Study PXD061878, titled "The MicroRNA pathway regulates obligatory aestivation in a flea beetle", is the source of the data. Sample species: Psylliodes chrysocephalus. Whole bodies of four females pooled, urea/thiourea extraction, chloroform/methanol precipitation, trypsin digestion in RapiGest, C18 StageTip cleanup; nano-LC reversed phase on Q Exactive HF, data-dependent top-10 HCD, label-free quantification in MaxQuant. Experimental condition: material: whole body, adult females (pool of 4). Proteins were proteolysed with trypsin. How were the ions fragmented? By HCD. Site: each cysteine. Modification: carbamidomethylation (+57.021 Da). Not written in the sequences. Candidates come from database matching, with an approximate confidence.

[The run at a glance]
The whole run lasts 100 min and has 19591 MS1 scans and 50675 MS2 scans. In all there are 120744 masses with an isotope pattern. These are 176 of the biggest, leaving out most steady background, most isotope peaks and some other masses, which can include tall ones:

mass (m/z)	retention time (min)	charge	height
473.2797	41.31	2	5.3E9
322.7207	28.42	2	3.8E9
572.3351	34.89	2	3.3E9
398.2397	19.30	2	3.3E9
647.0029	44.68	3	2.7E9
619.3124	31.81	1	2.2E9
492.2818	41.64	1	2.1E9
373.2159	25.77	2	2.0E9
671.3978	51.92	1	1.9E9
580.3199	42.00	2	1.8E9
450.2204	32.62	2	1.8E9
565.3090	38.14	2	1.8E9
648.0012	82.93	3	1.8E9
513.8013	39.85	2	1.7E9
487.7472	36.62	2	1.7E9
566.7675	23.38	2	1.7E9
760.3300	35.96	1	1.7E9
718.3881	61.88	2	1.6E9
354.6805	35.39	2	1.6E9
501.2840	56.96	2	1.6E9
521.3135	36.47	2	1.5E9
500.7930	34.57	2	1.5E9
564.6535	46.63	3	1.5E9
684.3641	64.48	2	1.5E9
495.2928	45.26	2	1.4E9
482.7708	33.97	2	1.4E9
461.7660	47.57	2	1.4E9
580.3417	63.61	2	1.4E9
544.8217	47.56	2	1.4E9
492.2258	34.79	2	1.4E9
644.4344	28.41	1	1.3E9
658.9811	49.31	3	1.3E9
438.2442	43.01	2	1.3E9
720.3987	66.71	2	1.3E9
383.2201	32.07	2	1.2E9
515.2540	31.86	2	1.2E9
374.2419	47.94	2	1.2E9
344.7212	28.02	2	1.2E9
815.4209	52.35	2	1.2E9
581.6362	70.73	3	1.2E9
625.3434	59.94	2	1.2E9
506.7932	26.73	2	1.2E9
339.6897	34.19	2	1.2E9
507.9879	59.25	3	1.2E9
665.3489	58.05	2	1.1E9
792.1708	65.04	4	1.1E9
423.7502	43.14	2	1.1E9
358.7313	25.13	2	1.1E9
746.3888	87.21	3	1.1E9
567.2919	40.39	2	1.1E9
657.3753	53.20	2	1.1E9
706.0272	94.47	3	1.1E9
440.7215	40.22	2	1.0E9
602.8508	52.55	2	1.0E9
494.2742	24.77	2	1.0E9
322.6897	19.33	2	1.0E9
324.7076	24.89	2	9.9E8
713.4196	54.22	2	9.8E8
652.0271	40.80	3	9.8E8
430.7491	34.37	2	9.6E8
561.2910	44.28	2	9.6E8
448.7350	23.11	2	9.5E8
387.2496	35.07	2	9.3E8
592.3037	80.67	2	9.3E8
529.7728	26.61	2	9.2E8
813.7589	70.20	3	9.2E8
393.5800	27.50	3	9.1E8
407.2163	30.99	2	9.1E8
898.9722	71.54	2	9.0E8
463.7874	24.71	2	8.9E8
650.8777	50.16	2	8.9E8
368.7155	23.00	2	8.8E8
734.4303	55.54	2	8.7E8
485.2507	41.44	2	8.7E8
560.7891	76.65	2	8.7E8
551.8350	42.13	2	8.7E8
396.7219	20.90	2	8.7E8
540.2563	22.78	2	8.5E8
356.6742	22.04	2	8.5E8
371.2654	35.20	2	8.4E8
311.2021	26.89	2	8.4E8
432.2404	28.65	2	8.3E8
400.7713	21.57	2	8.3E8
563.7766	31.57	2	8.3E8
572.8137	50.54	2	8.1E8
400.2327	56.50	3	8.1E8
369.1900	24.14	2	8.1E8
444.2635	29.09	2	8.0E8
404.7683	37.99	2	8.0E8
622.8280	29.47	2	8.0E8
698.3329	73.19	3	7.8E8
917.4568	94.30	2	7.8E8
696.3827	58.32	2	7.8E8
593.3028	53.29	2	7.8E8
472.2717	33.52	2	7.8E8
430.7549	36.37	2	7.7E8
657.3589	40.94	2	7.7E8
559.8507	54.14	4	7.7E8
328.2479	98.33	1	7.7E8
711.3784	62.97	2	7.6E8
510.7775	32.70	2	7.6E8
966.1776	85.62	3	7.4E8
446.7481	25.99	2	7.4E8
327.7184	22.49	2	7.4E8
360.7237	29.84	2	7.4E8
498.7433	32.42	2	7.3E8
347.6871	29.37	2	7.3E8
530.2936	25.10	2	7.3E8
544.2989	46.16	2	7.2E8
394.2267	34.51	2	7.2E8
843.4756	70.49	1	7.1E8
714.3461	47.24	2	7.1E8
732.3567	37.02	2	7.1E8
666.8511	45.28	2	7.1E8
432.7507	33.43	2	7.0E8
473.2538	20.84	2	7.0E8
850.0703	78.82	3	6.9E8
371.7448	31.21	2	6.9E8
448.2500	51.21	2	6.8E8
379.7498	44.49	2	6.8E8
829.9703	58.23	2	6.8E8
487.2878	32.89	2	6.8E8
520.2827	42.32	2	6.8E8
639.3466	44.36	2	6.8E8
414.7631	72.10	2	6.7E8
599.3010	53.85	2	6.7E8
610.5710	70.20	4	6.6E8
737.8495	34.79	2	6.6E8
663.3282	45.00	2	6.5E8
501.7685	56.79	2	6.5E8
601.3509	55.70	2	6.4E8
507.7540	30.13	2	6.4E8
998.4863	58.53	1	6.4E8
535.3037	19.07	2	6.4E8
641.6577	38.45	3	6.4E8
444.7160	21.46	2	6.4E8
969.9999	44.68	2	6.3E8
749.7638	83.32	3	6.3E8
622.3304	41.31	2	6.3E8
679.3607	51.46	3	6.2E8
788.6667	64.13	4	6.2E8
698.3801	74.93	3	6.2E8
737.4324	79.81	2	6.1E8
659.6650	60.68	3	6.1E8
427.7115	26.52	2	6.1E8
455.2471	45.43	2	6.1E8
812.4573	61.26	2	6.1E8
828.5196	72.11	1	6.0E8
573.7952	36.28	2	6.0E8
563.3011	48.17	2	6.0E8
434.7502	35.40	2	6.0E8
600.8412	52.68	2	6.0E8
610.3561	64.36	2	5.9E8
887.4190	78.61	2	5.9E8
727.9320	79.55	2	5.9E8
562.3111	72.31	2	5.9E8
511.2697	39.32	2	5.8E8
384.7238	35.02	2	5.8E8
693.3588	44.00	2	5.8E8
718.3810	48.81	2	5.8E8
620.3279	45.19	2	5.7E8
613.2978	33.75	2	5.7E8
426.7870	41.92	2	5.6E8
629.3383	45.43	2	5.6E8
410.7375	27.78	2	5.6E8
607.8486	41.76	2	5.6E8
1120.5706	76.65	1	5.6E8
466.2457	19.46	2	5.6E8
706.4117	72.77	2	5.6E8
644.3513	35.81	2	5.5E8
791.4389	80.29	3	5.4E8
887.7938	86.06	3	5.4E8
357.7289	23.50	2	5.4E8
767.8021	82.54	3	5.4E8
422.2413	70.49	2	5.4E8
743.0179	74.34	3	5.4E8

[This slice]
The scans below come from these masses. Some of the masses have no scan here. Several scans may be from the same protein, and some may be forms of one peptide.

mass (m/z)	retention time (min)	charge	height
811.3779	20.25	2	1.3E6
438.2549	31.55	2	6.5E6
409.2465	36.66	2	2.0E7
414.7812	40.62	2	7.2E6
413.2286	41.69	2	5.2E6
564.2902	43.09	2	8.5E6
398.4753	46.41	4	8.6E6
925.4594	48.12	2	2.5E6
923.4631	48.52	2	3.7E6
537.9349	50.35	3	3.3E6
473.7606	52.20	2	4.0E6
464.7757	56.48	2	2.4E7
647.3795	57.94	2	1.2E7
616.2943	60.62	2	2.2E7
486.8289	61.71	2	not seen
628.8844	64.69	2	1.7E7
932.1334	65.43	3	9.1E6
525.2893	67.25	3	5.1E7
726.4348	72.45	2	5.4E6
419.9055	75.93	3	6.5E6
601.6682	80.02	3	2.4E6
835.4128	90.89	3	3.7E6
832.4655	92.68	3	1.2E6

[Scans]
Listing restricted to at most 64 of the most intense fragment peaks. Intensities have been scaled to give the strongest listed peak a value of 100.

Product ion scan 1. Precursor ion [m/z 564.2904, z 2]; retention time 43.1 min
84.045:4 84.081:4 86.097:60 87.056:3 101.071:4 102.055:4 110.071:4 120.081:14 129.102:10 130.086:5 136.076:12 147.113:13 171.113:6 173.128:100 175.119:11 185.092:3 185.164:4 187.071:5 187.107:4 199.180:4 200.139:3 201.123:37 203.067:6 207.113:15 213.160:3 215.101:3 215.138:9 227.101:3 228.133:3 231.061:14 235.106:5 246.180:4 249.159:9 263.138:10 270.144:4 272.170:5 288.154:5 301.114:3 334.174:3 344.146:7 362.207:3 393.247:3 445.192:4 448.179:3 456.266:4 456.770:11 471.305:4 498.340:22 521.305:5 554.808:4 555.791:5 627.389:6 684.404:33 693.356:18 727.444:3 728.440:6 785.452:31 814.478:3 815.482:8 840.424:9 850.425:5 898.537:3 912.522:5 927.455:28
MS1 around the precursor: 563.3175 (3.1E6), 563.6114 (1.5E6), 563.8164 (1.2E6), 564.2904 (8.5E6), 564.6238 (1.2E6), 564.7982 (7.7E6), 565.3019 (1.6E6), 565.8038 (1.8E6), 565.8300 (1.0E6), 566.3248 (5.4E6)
Sequence: SLSFGDQFVK (99%)
From: Cytochrome P450 (PSYICH_LOCUS5035, A0A9P0CPW0)
Marked peaks: immonium Q-NH3 (84.045), immonium K-NH3 (84.081), immonium L/I (86.097), immonium Q (101.071), immonium F (120.081), y1-H2O (129.102), y1-NH3 (130.086), y1 (147.113), a2 (173.128), b2 (201.123), SF-CO internal (207.113), SF internal (235.106), y2 (246.180), b3-H2O (270.144), b3 (288.154), GDQ internal (301.114), y3 (393.247), FGDQ internal (448.179), y4 (521.305), y6 (693.356), y7 (840.424), y8 (927.455)

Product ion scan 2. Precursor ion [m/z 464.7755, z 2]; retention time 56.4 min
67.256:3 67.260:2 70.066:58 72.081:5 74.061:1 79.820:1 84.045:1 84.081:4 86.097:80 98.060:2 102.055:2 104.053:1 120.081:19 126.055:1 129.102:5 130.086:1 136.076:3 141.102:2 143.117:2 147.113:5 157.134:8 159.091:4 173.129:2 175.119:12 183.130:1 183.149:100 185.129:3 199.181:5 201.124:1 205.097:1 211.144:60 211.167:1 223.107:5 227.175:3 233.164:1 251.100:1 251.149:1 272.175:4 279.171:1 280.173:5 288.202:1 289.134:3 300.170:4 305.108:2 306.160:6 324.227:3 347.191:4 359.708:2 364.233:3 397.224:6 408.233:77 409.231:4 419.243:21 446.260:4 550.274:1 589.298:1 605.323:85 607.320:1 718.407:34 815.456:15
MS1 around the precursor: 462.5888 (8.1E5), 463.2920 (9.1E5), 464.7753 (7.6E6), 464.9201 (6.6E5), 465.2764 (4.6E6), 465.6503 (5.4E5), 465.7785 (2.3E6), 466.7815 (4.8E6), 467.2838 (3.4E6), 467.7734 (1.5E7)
Sequence: LPIWIMR (99%)
From: Uroporphyrinogen decarboxylase (PSYICH_LOCUS4546, A0A9P0CQX9)
Marked peaks: immonium P (70.066), immonium L/I (86.097), immonium M (104.053), immonium W (159.091), y1 (175.119), a2 (183.149), b2 (211.144), IW-CO internal (272.175), y2-NH3 (289.134), IW internal (300.170), y2 (306.160), b3 (324.227), y5 2+ (359.708), PIW internal (397.224), y6 2+ (408.233), y3 (419.243), y4 (605.323), y5 (718.407), y6 (815.456)

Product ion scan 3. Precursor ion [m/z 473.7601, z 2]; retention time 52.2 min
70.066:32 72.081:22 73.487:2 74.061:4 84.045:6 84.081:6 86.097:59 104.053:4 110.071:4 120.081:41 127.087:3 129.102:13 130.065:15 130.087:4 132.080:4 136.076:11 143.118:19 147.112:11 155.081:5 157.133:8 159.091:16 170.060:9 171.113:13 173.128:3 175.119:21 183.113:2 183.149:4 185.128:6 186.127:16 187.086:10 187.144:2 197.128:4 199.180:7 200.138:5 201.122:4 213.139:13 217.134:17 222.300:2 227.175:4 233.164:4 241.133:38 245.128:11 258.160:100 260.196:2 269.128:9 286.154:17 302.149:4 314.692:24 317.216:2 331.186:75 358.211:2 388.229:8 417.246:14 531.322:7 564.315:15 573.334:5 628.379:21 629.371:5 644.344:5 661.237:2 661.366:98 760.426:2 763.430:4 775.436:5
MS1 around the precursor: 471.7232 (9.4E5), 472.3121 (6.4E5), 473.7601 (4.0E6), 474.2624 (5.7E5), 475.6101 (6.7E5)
Sequence: WVPFLER (99%)
From: PPPDE domain-containing protein (PSYICH_LOCUS1300, A0A9P0G1P1)
Marked peaks: immonium P (70.066), immonium V (72.081), immonium E-H2O (84.045), immonium L/I (86.097), immonium F (120.081), immonium W (159.091), y1 (175.119), VP internal (197.128), PF-CO internal (217.134), PF internal (245.128), a2 (258.160), b2 (286.154), y5 2+ (331.186), PFL internal (358.211), y3 (417.246), y4 (564.315), y5-NH3 (644.344), y5 (661.366)

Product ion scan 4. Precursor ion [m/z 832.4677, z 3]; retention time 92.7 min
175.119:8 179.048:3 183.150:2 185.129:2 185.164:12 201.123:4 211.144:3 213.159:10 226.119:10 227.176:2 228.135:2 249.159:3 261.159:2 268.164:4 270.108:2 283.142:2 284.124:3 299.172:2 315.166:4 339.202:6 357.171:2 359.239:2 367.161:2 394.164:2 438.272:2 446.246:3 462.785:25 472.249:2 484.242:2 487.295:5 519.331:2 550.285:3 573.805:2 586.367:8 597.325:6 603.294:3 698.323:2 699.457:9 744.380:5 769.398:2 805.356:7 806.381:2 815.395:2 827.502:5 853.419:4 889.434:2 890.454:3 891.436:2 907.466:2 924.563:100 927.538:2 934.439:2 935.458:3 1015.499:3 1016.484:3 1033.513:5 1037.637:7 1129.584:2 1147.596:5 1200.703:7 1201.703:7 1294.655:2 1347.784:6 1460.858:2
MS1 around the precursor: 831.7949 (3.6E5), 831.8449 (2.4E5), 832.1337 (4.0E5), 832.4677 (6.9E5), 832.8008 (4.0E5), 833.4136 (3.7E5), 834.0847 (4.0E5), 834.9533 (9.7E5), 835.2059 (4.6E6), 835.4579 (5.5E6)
Sequence: VLSSYPADTVLFYIPQLVQALR selected as M+2 (99%)
From: 1-phosphatidylinositol 4-kinase (PSYICH_LOCUS5099, A0A9P0CQT1)
Marked peaks: y1 (175.119), IP-CO internal (183.150), AL internal (185.129), a2 (185.164), LS internal (201.123), IP internal (211.144), b2 (213.159), PQ internal (226.119), VQ internal (228.135), LF internal (261.159), PAD internal (284.124), VQA internal (299.172), IPQ internal (339.202), y3 (359.239), PQLV internal (438.272), y8 2+ (462.785), PADTV internal (484.242), y4 (487.295), y9 2+ (519.331), b5 (550.285), y5 (586.367), PADTVL internal (597.325), y6 (699.457), b8-H2O (815.395), y7 (827.502), y8 (924.563), b9 (934.439), b10-H2O (1015.499), b10 (1033.513), y9 (1037.637), y10 (1200.703), y10 iso1 (1201.703), y11 (1347.784), y12 (1460.858)

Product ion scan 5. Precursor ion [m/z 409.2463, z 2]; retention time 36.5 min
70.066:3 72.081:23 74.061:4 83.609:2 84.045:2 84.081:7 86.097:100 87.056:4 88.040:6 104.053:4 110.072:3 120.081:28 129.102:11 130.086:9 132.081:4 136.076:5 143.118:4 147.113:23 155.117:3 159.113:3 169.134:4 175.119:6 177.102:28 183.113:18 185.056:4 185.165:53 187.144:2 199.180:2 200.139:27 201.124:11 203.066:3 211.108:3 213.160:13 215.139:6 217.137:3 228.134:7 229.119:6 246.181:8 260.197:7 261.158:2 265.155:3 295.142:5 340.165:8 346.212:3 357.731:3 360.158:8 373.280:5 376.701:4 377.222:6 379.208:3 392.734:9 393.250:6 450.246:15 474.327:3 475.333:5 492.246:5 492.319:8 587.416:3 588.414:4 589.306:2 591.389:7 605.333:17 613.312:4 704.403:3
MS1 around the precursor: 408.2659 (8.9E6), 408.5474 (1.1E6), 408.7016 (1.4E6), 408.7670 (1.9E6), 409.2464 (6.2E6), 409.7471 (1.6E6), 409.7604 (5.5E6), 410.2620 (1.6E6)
Sequence: LVIDMVK (99%)
From: Uroporphyrinogen decarboxylase (PSYICH_LOCUS4546, A0A9P0CQX9)
Marked peaks: immonium V (72.081), immonium K-NH3 (84.081), immonium L/I (86.097), immonium D (88.040), immonium M (104.053), y1-H2O (129.102), y1-NH3 (130.086), y1 (147.113), a2 (185.165), ID-CO internal (201.124), b2 (213.160), ID internal (229.119), y2 (246.181), IDM internal (360.158), y3 (377.222), y4 (492.246), y5 (605.333), y6 (704.403)

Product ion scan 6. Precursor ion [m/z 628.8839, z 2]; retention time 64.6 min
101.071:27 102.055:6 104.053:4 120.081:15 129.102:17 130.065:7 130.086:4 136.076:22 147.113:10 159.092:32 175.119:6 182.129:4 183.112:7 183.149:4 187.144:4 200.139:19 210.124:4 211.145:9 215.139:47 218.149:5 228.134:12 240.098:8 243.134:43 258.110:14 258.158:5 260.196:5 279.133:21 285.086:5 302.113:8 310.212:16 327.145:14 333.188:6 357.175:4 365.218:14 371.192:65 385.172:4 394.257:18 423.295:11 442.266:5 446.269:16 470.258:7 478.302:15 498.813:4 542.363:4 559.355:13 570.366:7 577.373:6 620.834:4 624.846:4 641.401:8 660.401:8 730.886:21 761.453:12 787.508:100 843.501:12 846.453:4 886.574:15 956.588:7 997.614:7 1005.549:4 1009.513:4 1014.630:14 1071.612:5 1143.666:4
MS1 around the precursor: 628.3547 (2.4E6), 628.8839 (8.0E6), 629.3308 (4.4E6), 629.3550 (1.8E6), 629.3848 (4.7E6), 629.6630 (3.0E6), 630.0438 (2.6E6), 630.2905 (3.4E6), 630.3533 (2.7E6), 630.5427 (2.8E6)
Sequence: IEQVPLVLFAK (99%)
From: Uroporphyrinogen decarboxylase (PSYICH_LOCUS4546, A0A9P0CQX9)
Marked peaks: immonium Q (101.071), immonium E (102.055), immonium F (120.081), y1-H2O (129.102), y1-NH3 (130.086), y1 (147.113), PL-CO internal (183.149), y2-H2O (200.139), PL internal (211.145), a2 (215.139), y2 (218.149), QV internal (228.134), EQ-H2O internal (240.098), b2 (243.134), EQ internal (258.110), VPL internal (310.212), EQV internal (357.175), y3 (365.218), b3 (371.192), y7 2+ (394.257), PLVL internal (423.295), a4 (442.266), b4 (470.258), y4 (478.302), PLVLF internal (570.366), y5 (577.373), PLVLFA internal (641.401), b7-H2O (761.453), y7 (787.508), y8 (886.574), y9-NH3 (997.614), y9 (1014.630), y10 (1143.666)
Further peaks fit a co-eluting peptide: WDLGGGITLVAR (2+, m/z 629.35): y1 (175.119), b2 (302.113), y5 (559.355), y9 (843.501), y10 (956.588), y11 (1071.612)

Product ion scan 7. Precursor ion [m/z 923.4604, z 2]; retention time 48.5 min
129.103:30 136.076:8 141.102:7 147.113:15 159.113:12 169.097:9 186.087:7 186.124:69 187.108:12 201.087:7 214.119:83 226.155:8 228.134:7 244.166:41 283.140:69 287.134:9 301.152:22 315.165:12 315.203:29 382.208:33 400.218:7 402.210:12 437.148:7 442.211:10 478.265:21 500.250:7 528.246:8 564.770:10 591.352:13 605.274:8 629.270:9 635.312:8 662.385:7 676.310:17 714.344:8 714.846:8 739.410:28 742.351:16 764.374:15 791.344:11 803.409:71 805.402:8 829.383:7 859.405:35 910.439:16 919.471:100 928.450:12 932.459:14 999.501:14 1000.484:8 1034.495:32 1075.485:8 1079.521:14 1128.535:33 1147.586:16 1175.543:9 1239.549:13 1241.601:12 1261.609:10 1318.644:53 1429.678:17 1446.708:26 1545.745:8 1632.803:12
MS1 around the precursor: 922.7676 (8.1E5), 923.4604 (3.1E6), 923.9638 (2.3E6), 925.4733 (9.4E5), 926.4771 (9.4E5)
Sequence: NVSVQGNLDPCALYAPK (99%)
From: Uroporphyrinogen decarboxylase (PSYICH_LOCUS4546, A0A9P0CQX9)
Marked peaks: y1-H2O (129.103), immonium Y (136.076), AP-CO internal (141.102), y1 (147.113), VS-CO internal (159.113), AP internal (169.097), QG internal (186.087), a2 (186.124), VS internal (187.108), b2 (214.119), y2-H2O (226.155), VQ internal (228.134), y2 (244.166), b3-H2O (283.140), b3 (301.152), SVQ internal (315.165), y3 (315.203), b4-H2O (382.208), b4 (400.218), PCAL internal (442.211), y4 (478.265), y5 (591.352), PCALY internal (605.274), y6 (662.385), PCALYA internal (676.310), y13-H2O 2+ (714.846), y14-H2O 2+ (764.374), y7-NH3 (805.402), b9-NH3 (910.439), y8 (919.471), y9 (1034.495), y10 (1147.586), y11 (1261.609), y12 (1318.644), y13-NH3 (1429.678), y13 (1446.708), y15 (1632.803)

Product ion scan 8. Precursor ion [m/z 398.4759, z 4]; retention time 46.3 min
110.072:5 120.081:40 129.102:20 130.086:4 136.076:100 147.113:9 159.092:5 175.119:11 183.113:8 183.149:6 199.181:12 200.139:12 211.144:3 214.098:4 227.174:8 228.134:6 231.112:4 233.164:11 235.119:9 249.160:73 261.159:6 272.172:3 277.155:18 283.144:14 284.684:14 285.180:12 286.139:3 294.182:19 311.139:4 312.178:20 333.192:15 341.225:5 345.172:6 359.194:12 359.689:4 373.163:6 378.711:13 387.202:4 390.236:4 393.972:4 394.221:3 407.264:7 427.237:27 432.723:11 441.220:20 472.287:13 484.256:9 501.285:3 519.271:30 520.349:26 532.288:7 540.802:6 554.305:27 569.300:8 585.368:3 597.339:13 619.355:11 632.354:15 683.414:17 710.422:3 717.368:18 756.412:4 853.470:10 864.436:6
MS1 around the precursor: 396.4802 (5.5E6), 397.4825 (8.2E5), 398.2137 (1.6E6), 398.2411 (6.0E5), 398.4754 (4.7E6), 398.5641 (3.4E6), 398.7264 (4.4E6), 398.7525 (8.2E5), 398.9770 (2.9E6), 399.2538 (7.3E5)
Sequence: QFKPILFYLEHR (99%)
From: Serine protease K12H4.7 (PSYICH_LOCUS9620, A0A9P0GFG2)
Marked peaks: immonium H (110.072), immonium F (120.081), immonium Y (136.076), y1 (175.119), y2 (312.178), b3-NH3 (387.202), p-H2O 4+ (393.972), p-NH3 4+ (394.221), y6 2+ (432.723), y3 (441.220), b4-NH3 (484.256), b4 (501.285), y4 (554.305), b5-NH3 (597.339), b6-NH3 (710.422), y5 (717.368), y6 (864.436)

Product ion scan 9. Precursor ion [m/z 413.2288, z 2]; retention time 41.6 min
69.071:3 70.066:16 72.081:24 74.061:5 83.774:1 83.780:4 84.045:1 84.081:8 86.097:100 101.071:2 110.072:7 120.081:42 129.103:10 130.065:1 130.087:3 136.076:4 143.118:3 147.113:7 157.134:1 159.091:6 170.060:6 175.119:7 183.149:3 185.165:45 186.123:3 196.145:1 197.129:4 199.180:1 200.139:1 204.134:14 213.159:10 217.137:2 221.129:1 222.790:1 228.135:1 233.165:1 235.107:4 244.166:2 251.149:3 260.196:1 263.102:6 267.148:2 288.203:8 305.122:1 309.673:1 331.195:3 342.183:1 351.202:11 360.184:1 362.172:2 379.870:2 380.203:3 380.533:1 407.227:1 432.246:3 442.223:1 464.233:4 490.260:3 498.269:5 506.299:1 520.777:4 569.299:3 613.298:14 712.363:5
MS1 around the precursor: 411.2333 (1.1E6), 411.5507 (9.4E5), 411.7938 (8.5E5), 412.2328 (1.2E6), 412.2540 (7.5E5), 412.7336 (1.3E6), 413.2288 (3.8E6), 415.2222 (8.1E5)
Sequence: IVDFFGK (99%)
From: WD repeat-containing protein 7 (PSYICH_LOCUS11457, A0A9P0GC98)
Marked peaks: immonium V (72.081), immonium K-NH3 (84.081), immonium L/I (86.097), immonium F (120.081), y1-H2O (129.103), y1-NH3 (130.087), y1 (147.113), a2 (185.165), y2-H2O (186.123), y2 (204.134), b2 (213.159), DF-CO internal (235.107), DF internal (263.102), y3 (351.202), VDF internal (362.172), y4 (498.269), y5 (613.298), y6 (712.363)

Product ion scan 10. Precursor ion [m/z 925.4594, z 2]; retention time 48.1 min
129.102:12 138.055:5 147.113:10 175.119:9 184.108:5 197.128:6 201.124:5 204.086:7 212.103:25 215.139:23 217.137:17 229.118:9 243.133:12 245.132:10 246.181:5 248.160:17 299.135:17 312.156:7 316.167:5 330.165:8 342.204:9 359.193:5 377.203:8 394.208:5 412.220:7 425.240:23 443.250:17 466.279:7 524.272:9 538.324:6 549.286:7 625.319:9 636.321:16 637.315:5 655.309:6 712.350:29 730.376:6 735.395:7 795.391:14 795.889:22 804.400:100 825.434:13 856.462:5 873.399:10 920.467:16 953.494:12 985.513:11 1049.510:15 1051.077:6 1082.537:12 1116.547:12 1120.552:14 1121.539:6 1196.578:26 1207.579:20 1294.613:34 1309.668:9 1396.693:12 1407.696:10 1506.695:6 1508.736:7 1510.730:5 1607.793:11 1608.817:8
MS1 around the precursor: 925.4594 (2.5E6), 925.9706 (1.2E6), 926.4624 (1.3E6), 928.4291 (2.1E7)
Sequence: LEPNSLNEQISTFETK (99%)
From: SH3 domain-binding glutamic acid-rich protein (PSYICH_LOCUS3795, A0A9P0CPU9)
Marked peaks: y1-H2O (129.102), y1 (147.113), PN-CO internal (184.108), SL internal (201.124), PN internal (212.103), a2 (215.139), b2 (243.133), y2 (248.160), PNS internal (299.135), y3-H2O (359.193), y3 (377.203), PNSL internal (412.220), y4 (524.272), y5 (625.319), b6-NH3 (637.315), PNSLNE internal (655.309), y6 (712.350), y14-H2O 2+ (795.391), y14-NH3 2+ (795.889), y14 2+ (804.400), y7 (825.434), y8 (953.494), y9 (1082.537), b10-NH3 (1121.539), y10 (1196.578), y11 (1309.668), y12 (1396.693), y13 (1510.730), y14 (1607.793)

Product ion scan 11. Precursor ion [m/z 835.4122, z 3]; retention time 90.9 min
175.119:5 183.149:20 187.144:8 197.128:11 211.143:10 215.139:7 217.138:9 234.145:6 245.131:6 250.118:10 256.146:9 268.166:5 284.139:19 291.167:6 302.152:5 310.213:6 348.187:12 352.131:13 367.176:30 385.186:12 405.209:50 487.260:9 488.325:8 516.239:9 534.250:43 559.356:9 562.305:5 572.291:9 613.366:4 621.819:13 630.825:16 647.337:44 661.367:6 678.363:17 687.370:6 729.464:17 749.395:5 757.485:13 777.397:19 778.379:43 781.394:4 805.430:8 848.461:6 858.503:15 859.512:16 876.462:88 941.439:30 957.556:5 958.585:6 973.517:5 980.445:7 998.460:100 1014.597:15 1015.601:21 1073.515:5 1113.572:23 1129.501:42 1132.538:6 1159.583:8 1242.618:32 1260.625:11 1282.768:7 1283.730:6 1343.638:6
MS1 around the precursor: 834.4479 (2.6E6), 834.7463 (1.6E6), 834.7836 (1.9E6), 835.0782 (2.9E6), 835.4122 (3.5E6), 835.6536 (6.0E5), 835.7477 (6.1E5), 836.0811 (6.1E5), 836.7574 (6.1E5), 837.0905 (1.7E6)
Sequence: VPLFGFSGAPWTLMGYMIEGGGSK selected as M+2 (99%)
From: Uroporphyrinogen decarboxylase (PSYICH_LOCUS4546, A0A9P0CQX9)
Marked peaks: PL-CO internal (183.149), TL-CO internal (187.144), b2 (197.128), PL internal (211.143), TL internal (215.139), LM-CO internal (217.138), y2 (234.145), LM internal (245.131), PW-CO internal (256.146), PW internal (284.139), y3 (291.167), LMG internal (302.152), b3 (310.213), y4 (348.187), MGY internal (352.131), PWT-H2O internal (367.176), PWT internal (385.186), y5 (405.209), y6-H2O (516.239), y6 (534.250), PLFGF internal (562.305), y7 (647.337), b6 (661.367), y8 (778.379), b8 (805.430), a9 (848.461), b9 (876.462), y9 (941.439), b10 (973.517), y10-H2O (980.445), y10 (998.460), y11 (1129.501), b11 (1159.583), b12-H2O (1242.618), y13 (1343.638)

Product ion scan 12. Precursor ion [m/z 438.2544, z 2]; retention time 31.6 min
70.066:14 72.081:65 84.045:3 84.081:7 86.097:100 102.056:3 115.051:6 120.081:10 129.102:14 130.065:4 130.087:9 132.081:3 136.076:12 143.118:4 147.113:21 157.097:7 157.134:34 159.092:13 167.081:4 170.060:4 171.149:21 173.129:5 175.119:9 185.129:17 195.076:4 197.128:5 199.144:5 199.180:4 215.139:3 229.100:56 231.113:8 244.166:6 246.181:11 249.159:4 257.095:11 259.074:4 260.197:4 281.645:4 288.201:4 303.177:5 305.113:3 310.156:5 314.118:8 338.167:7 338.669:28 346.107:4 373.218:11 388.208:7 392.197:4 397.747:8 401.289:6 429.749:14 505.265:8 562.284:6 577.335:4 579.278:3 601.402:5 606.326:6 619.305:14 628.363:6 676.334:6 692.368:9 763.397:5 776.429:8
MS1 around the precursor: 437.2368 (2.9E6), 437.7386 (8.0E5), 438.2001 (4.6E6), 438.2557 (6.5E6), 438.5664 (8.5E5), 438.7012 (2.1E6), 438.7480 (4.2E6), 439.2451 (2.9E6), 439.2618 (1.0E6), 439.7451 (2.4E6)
Sequence: VGLCSVLK (80%)
From: a variant or close relative of Cytochrome P450 (PSYICH_LOCUS5035, A0A9P0CPW0), if the peptide is right
Marked peaks: immonium V (72.081), immonium K-NH3 (84.081), immonium L/I (86.097), a2 (129.102), y1-NH3 (130.087), y1 (147.113), b2 (157.097), y4-NH3 2+ (215.139), y2 (260.197), y5 (606.326), y7 (776.429)

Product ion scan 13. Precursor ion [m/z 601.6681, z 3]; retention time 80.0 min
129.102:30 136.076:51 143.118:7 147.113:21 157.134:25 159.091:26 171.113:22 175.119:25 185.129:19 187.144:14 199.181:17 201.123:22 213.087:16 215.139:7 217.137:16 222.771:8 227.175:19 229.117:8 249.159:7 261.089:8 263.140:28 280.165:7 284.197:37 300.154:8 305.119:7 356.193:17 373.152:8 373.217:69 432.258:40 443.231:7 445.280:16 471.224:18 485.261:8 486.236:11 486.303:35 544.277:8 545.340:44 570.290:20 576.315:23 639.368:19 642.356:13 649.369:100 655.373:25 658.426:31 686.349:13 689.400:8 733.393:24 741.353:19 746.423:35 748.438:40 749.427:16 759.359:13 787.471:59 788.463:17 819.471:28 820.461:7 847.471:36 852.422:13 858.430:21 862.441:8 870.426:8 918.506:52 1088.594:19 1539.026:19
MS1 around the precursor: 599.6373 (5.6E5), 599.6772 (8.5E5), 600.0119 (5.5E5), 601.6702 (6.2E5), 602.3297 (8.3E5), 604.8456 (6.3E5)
Sequence: LAWDISPSLAVYLPTR selected as M+1 (99%)
From: 1-phosphatidylinositol 4-kinase (PSYICH_LOCUS5099, A0A9P0CQT1)
Marked peaks: immonium Y (136.076), a2 (157.134), immonium W (159.091), y1 (175.119), b2 (185.129), LAV internal (284.197), y3-NH3 (356.193), AWD internal (373.152), y3 (373.217), b4 (486.236), y4 (486.303), y5 (649.369), b6 (686.349), y6 (748.438), y7 (819.471), b8-H2O (852.422), b8 (870.426)

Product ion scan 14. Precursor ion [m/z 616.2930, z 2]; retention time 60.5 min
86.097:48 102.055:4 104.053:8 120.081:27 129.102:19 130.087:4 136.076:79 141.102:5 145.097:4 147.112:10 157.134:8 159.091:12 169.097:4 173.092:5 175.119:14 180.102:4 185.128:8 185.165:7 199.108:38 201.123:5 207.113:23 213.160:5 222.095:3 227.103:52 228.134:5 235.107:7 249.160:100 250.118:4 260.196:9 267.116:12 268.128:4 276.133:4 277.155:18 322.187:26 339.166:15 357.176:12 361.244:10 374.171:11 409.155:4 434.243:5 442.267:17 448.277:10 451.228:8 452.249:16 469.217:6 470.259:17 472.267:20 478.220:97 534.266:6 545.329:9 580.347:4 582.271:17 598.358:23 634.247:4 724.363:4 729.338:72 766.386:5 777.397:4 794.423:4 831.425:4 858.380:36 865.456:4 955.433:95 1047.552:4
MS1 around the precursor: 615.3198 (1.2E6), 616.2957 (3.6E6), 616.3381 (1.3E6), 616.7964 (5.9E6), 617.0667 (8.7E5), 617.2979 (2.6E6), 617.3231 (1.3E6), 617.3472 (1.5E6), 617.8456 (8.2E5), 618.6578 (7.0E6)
Sequence: YLPEFMEFR (99%)
From: Uroporphyrinogen decarboxylase (PSYICH_LOCUS4546, A0A9P0CQX9)
Marked peaks: immonium L/I (86.097), immonium E (102.055), immonium M (104.053), immonium F (120.081), immonium Y (136.076), y1 (175.119), PE-CO internal (199.108), PE internal (227.103), a2 (249.160), b2 (277.155), y2 (322.187), PEF internal (374.171), y3 (451.228), y7-H2O 2+ (469.217), y7 2+ (478.220), y4 (582.271), y5 (729.338), y6 (858.380), y7 (955.433)

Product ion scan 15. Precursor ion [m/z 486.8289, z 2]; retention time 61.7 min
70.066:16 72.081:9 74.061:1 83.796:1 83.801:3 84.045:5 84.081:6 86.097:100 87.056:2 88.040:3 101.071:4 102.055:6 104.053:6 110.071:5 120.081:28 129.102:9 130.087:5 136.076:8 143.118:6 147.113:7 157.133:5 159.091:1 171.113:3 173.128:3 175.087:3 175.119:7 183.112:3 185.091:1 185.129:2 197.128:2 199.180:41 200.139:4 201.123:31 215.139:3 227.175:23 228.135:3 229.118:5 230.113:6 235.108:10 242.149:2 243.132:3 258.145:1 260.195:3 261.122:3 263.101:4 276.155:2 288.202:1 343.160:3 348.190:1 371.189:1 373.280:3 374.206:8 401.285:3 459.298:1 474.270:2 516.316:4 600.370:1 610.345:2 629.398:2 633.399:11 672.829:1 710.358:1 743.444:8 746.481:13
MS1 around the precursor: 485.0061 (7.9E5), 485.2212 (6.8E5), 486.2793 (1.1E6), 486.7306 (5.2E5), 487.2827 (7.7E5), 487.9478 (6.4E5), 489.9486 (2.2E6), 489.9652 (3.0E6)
Sequence: IILPYLLK (90%)
From: 1-phosphatidylinositol 4-kinase (PSYICH_LOCUS5099, A0A9P0CQT1)
Marked peaks: immonium P (70.066), immonium K-NH3 (84.081), immonium L/I (86.097), y1-H2O (129.102), y1-NH3 (130.087), immonium Y (136.076), y1 (147.113), a2 (199.180), b2 (227.175), y2 (260.195), PY internal (261.122), y3 (373.280), LPY internal (374.206), b5 (600.370), y5 (633.399), y6 (746.481)

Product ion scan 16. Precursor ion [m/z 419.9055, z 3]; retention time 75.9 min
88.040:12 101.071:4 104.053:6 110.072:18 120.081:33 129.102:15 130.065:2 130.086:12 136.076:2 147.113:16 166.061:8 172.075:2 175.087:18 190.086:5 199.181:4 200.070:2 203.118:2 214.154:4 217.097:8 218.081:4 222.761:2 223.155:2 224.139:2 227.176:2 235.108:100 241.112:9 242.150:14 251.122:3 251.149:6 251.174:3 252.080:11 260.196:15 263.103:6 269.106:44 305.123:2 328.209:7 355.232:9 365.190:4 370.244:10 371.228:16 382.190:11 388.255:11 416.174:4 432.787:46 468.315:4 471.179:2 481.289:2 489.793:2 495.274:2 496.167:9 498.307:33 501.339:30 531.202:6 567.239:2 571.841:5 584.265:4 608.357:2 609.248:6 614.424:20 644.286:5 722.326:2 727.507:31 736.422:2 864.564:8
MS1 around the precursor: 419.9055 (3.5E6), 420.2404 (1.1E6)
Sequence: DFMHLLLQLK (60%); alternatively DFMHLLIQLK (30%); alternatively DFMHLLIQIK (10%)
The I/L forms fit the peaks equally well.
From: Cytochrome P450 (PSYICH_LOCUS5035, A0A9P0CPW0)
Marked peaks (best match): a1 (88.040), immonium Q (101.071), immonium M (104.053), immonium H (110.072), immonium F (120.081), y1-H2O (129.102), y1-NH3 (130.086), y1 (147.113), LL-CO internal (199.181), LQ-CO internal (214.154), HL-CO internal (223.155), LL internal (227.176), a2 (235.108), MH-CO internal (241.112), LQ internal (242.150), HL internal (251.149), y4 2+ (251.174), y2 (260.196), b2 (263.103), MH internal (269.106), LLQ internal (355.232), y3-H2O (370.244), y3-NH3 (371.228), MHL internal (382.190), y3 (388.255), FMH internal (416.174), y7 2+ (432.787), LLLQ internal (468.315), y8-NH3 2+ (489.793), MHLL internal (495.274), y8 2+ (498.307), y4 (501.339), b4 (531.202), y9 2+ (571.841), y5 (614.424), b5 (644.286), y6 (727.507), y7 (864.564)

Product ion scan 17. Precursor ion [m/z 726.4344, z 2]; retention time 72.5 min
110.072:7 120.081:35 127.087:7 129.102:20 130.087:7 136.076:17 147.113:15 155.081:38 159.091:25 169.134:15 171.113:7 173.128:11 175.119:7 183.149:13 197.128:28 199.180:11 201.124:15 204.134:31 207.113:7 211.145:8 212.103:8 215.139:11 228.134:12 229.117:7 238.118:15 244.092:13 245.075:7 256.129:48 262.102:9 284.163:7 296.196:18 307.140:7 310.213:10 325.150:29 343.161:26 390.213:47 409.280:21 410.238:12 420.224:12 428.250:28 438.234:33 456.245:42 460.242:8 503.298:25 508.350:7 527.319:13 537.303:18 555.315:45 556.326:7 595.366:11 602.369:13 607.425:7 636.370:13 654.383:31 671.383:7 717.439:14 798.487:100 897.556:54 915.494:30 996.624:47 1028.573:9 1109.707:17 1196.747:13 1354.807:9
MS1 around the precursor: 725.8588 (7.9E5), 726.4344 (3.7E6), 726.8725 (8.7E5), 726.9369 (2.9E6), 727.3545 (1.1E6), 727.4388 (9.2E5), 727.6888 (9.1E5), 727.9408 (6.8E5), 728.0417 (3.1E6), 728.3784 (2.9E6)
Sequence: PGTSLVVPVVLWGK (99%)
From: WD repeat-containing protein 7 (PSYICH_LOCUS11457, A0A9P0GC98)
Marked peaks: a2 (127.087), y1-H2O (129.102), y1-NH3 (130.087), y1 (147.113), b2 (155.081), immonium W (159.091), VP-CO internal (169.134), SL-CO internal (173.128), VP internal (197.128), SL internal (201.124), y2 (204.134), a3 (228.134), b3-H2O (238.118), b3 (256.129), VVP internal (296.196), b4-H2O (325.150), b4 (343.161), y3 (390.213), LVVP internal (409.280), a5 (428.250), b5-H2O (438.234), b5 (456.245), y4 (503.298), a6 (527.319), b6-H2O (537.303), b6 (555.315), y5 (602.369), b7-H2O (636.370), b7 (654.383), y7 (798.487), y8 (897.556), y9 (996.624), y10 (1109.707), y11 (1196.747), y13 (1354.807)

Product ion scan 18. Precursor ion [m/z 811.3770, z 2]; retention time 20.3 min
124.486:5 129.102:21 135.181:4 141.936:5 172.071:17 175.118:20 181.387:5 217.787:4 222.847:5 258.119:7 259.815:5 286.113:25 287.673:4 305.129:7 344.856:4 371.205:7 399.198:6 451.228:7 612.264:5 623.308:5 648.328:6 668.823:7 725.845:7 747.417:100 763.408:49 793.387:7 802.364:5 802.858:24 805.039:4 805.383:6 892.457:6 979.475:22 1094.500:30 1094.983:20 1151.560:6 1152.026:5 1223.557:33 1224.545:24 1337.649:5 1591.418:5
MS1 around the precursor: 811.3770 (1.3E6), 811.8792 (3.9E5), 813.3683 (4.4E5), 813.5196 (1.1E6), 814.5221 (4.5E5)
Sequence: GNNLEDSEPSKFER (99%)
From: Serine protease K12H4.7 (PSYICH_LOCUS9620, A0A9P0GFG2)
Marked peaks: b2 (172.071), y1 (175.118), a3 (258.119), b3 (286.113), a4 (371.205), b4 (399.198), y3 (451.228), y11 2+ (668.823), y12 2+ (725.845), y6 (763.408), p-H2O 2+ (802.364), p-NH3 2+ (802.858), y7 (892.457), y8 (979.475), y9 (1094.500), y10 (1223.557)

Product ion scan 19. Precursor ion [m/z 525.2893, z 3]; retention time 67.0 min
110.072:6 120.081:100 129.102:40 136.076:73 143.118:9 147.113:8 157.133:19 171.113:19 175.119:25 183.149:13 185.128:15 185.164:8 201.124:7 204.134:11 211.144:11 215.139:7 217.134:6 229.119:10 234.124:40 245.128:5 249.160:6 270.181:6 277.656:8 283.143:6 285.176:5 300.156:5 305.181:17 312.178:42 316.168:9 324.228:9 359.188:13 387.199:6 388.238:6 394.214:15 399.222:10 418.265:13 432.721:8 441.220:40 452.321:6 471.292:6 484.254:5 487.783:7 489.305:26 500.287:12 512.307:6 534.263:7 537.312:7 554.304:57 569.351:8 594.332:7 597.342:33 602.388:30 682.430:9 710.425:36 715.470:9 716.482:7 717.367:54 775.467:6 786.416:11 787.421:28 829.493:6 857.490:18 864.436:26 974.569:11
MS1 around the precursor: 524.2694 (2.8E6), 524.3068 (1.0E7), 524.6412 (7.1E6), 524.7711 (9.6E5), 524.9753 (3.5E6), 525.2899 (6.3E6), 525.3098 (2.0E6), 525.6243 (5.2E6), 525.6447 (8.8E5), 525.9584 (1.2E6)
Relative to scan 8, this peptide measures about 17.03 Da lighter. Recurring here: scan 8's y1, y2, y3, y4, y5, y6 and y6 2+. Shifted by that mass: scan 8's b4 to 484.254.
Sequence: (pyro)-QFKPILFYLEHR (99%)
From: Serine protease K12H4.7 (PSYICH_LOCUS9620, A0A9P0GFG2)
Marked peaks: immonium H (110.072), immonium F (120.081), immonium Y (136.076), y1 (175.119), PI-CO internal (183.149), PI internal (211.144), y4 2+ (277.656), y2 (312.178), PIL internal (324.228), y5 2+ (359.188), b3 (387.199), y6 2+ (432.721), y3 (441.220), KPIL internal (452.321), b4 (484.254), y4 (554.304), y9 2+ (594.332), b5 (597.342), a6 (682.430), b6 (710.425), y5 (717.367), a7 (829.493), b7 (857.490), y6 (864.436)

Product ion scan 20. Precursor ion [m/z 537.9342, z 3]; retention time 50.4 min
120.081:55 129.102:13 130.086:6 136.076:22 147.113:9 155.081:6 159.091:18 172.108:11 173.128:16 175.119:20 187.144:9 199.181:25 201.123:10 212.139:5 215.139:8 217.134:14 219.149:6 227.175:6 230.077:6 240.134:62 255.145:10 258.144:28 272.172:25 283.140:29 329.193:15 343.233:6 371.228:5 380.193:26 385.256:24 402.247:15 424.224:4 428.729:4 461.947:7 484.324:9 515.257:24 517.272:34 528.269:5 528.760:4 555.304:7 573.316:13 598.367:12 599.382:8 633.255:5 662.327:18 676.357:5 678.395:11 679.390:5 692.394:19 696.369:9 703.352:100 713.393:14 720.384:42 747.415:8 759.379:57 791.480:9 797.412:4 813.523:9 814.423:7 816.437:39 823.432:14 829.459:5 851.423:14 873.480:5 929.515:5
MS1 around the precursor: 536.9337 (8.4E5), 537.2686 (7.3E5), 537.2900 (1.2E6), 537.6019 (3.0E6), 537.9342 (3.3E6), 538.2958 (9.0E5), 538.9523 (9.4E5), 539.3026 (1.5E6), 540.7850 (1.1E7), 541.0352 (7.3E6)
Sequence: RPAFTFMPFGEGPR selected as M+2 (90%)
From: a variant or close relative of Cytochrome P450 (PSYICH_LOCUS5035, A0A9P0CPW0)
Marked peaks: immonium F (120.081), GP internal (155.081), y1 (175.119), y2-NH3 (255.145), y2 (272.172), y3 (329.193), y7 2+ (380.193), y5 (515.257), b5-H2O (555.304), b5 (573.316), y6 (662.327), b6-NH3 (703.352), b6 (720.384), y7 (759.379), a7 (823.432), b7 (851.423)

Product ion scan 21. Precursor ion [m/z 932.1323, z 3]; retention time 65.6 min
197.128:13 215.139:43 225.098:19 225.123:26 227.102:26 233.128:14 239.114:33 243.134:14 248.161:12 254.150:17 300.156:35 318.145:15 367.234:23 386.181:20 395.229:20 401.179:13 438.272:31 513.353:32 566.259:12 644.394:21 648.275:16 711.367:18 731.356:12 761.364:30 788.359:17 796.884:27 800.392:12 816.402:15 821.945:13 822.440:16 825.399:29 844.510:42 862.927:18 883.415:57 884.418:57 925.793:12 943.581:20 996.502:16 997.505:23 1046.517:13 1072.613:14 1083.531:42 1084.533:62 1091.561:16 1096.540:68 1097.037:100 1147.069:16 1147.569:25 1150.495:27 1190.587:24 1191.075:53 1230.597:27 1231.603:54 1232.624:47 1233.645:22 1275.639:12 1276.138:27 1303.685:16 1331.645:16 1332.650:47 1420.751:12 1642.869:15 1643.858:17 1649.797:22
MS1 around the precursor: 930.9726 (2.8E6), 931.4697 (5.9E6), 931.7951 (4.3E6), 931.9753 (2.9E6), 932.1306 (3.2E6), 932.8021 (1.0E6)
Sequence: HSFFEICQTPELACEVSLMPIKR selected as M+2 (90%)
From: Uroporphyrinogen decarboxylase (PSYICH_LOCUS4546, A0A9P0CQX9)
Marked peaks: b2 (225.098), y4 (513.353), y5 (644.394), b5 (648.275), b6 (761.364), y14 2+ (821.945), y14 2+ iso1 (822.440), y7 (844.510), p-NH3 3+ (925.793), y8 (943.581), y9 (1072.613), b9 (1150.495), y21-H2O 2+ (1275.639), y21-NH3 2+ (1276.138), y11 (1303.685), y14 (1642.869), y14 iso1 (1643.858)

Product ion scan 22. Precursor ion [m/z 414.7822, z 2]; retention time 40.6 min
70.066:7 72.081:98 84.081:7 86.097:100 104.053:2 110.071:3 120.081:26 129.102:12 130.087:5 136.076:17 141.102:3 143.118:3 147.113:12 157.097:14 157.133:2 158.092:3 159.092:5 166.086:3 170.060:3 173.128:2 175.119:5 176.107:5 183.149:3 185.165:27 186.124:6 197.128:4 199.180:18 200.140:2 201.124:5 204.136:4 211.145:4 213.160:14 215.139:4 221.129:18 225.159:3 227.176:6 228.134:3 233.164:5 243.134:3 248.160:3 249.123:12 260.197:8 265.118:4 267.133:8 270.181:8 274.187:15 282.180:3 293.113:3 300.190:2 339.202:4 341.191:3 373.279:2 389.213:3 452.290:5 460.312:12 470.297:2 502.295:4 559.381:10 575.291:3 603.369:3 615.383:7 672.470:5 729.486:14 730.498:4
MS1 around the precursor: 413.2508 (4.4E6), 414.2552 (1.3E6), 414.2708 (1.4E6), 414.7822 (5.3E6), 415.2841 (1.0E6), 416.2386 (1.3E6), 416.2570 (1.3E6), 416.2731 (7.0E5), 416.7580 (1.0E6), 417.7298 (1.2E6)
Sequence: VGLVSIIK (80%); alternatively VGLVSILK (15%)
The I/L forms fit the peaks equally well.
From: Cytochrome P450 (PSYICH_LOCUS5035, A0A9P0CPW0)
Marked peaks (best match): immonium V (72.081), immonium K-NH3 (84.081), immonium L/I (86.097), a2 (129.102), y1-NH3 (130.087), y1 (147.113), b2 (157.097), SI-CO internal (173.128), LV-CO internal (185.165), II-CO internal (199.180), SI internal (201.124), LV internal (213.160), II internal (227.176), y2 (260.197), b3 (270.181), LVS-H2O internal (282.180), LVS internal (300.190), y3 (373.279), y4 (460.312), y5 (559.381), y6 (672.470), y7 (729.486)

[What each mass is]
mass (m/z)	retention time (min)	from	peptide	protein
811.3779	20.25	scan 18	GNNLEDSEPSKFER	Serine protease K12H4.7 (A0A9P0GFG2)
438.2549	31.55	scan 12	VGLCSVLK (uncertain)	a variant or close relative of Cytochrome P450 (A0A9P0CPW0), if the peptide is right
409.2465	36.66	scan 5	LVIDMVK	Uroporphyrinogen decarboxylase (A0A9P0CQX9)
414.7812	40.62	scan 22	VGLVSIIK (I or L uncertain)	Cytochrome P450 (A0A9P0CPW0)
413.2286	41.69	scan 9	IVDFFGK	WD repeat-containing protein 7 (A0A9P0GC98)
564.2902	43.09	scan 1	SLSFGDQFVK	Cytochrome P450 (A0A9P0CPW0)
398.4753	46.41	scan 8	QFKPILFYLEHR	Serine protease K12H4.7 (A0A9P0GFG2)
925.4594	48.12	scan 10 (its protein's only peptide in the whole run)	LEPNSLNEQISTFETK	SH3 domain-binding glutamic acid-rich protein (A0A9P0CPU9) (rests on one peptide)
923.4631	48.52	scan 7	NVSVQGNLDPCALYAPK	Uroporphyrinogen decarboxylase (A0A9P0CQX9)
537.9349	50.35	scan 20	RPAFTFMPFGEGPR selected as M+2	a variant or close relative of Cytochrome P450 (A0A9P0CPW0)
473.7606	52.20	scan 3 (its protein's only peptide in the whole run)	WVPFLER	PPPDE domain-containing protein (A0A9P0G1P1) (rests on one peptide)
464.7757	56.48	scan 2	LPIWIMR	Uroporphyrinogen decarboxylase (A0A9P0CQX9)
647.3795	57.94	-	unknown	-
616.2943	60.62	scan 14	YLPEFMEFR	Uroporphyrinogen decarboxylase (A0A9P0CQX9)
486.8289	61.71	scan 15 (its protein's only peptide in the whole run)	IILPYLLK	1-phosphatidylinositol 4-kinase (A0A9P0CQT1) (rests on one peptide)
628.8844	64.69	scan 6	IEQVPLVLFAK	Uroporphyrinogen decarboxylase (A0A9P0CQX9)
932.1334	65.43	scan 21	HSFFEICQTPELACEVSLMPIKR selected as M+2	Uroporphyrinogen decarboxylase (A0A9P0CQX9)
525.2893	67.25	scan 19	(pyro)-QFKPILFYLEHR	Serine protease K12H4.7 (A0A9P0GFG2)
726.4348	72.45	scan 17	PGTSLVVPVVLWGK	WD repeat-containing protein 7 (A0A9P0GC98)
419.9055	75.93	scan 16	DFMHLLLQLK (I or L uncertain)	Cytochrome P450 (A0A9P0CPW0)
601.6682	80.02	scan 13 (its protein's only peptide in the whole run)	LAWDISPSLAVYLPTR selected as M+1	1-phosphatidylinositol 4-kinase (A0A9P0CQT1) (rests on one peptide)
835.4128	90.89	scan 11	VPLFGFSGAPWTLMGYMIEGGGSK selected as M+2	Uroporphyrinogen decarboxylase (A0A9P0CQX9)
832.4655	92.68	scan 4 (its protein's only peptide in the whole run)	VLSSYPADTVLFYIPQLVQALR selected as M+2	1-phosphatidylinositol 4-kinase (A0A9P0CQT1) (rests on one peptide)

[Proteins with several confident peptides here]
- Scans 1, 16, 20 and 22: 4 peptides of Cytochrome P450 (PSYICH_LOCUS5035, A0A9P0CPW0) or of its close relatives. Scan 12 may belong here too.
- Scans 2, 5, 6, 7, 11, 14 and 21: 7 peptides of Uroporphyrinogen decarboxylase (PSYICH_LOCUS4546, A0A9P0CQX9). These scans cover residues 26-32, 37-45, 48-70, 142-165, 246-256, 292-308 and 314-320 of its 356 residues.
- Scans 4, 13 and 15: 3 peptides of 1-phosphatidylinositol 4-kinase (PSYICH_LOCUS5099, A0A9P0CQT1). These scans cover residues 74-81, 1523-1538 and 1618-1639 of its 2075 residues.
- Scans 8, 18 and 19: 2 peptides of Serine protease K12H4.7 (PSYICH_LOCUS9620, A0A9P0GFG2). These scans cover residues 45-58 and 121-132 of its 478 residues.
- Scans 9 and 17: 2 peptides of WD repeat-containing protein 7 (PSYICH_LOCUS11457, A0A9P0GC98). These scans cover residues 2-15 and 749-755 of its 1484 residues.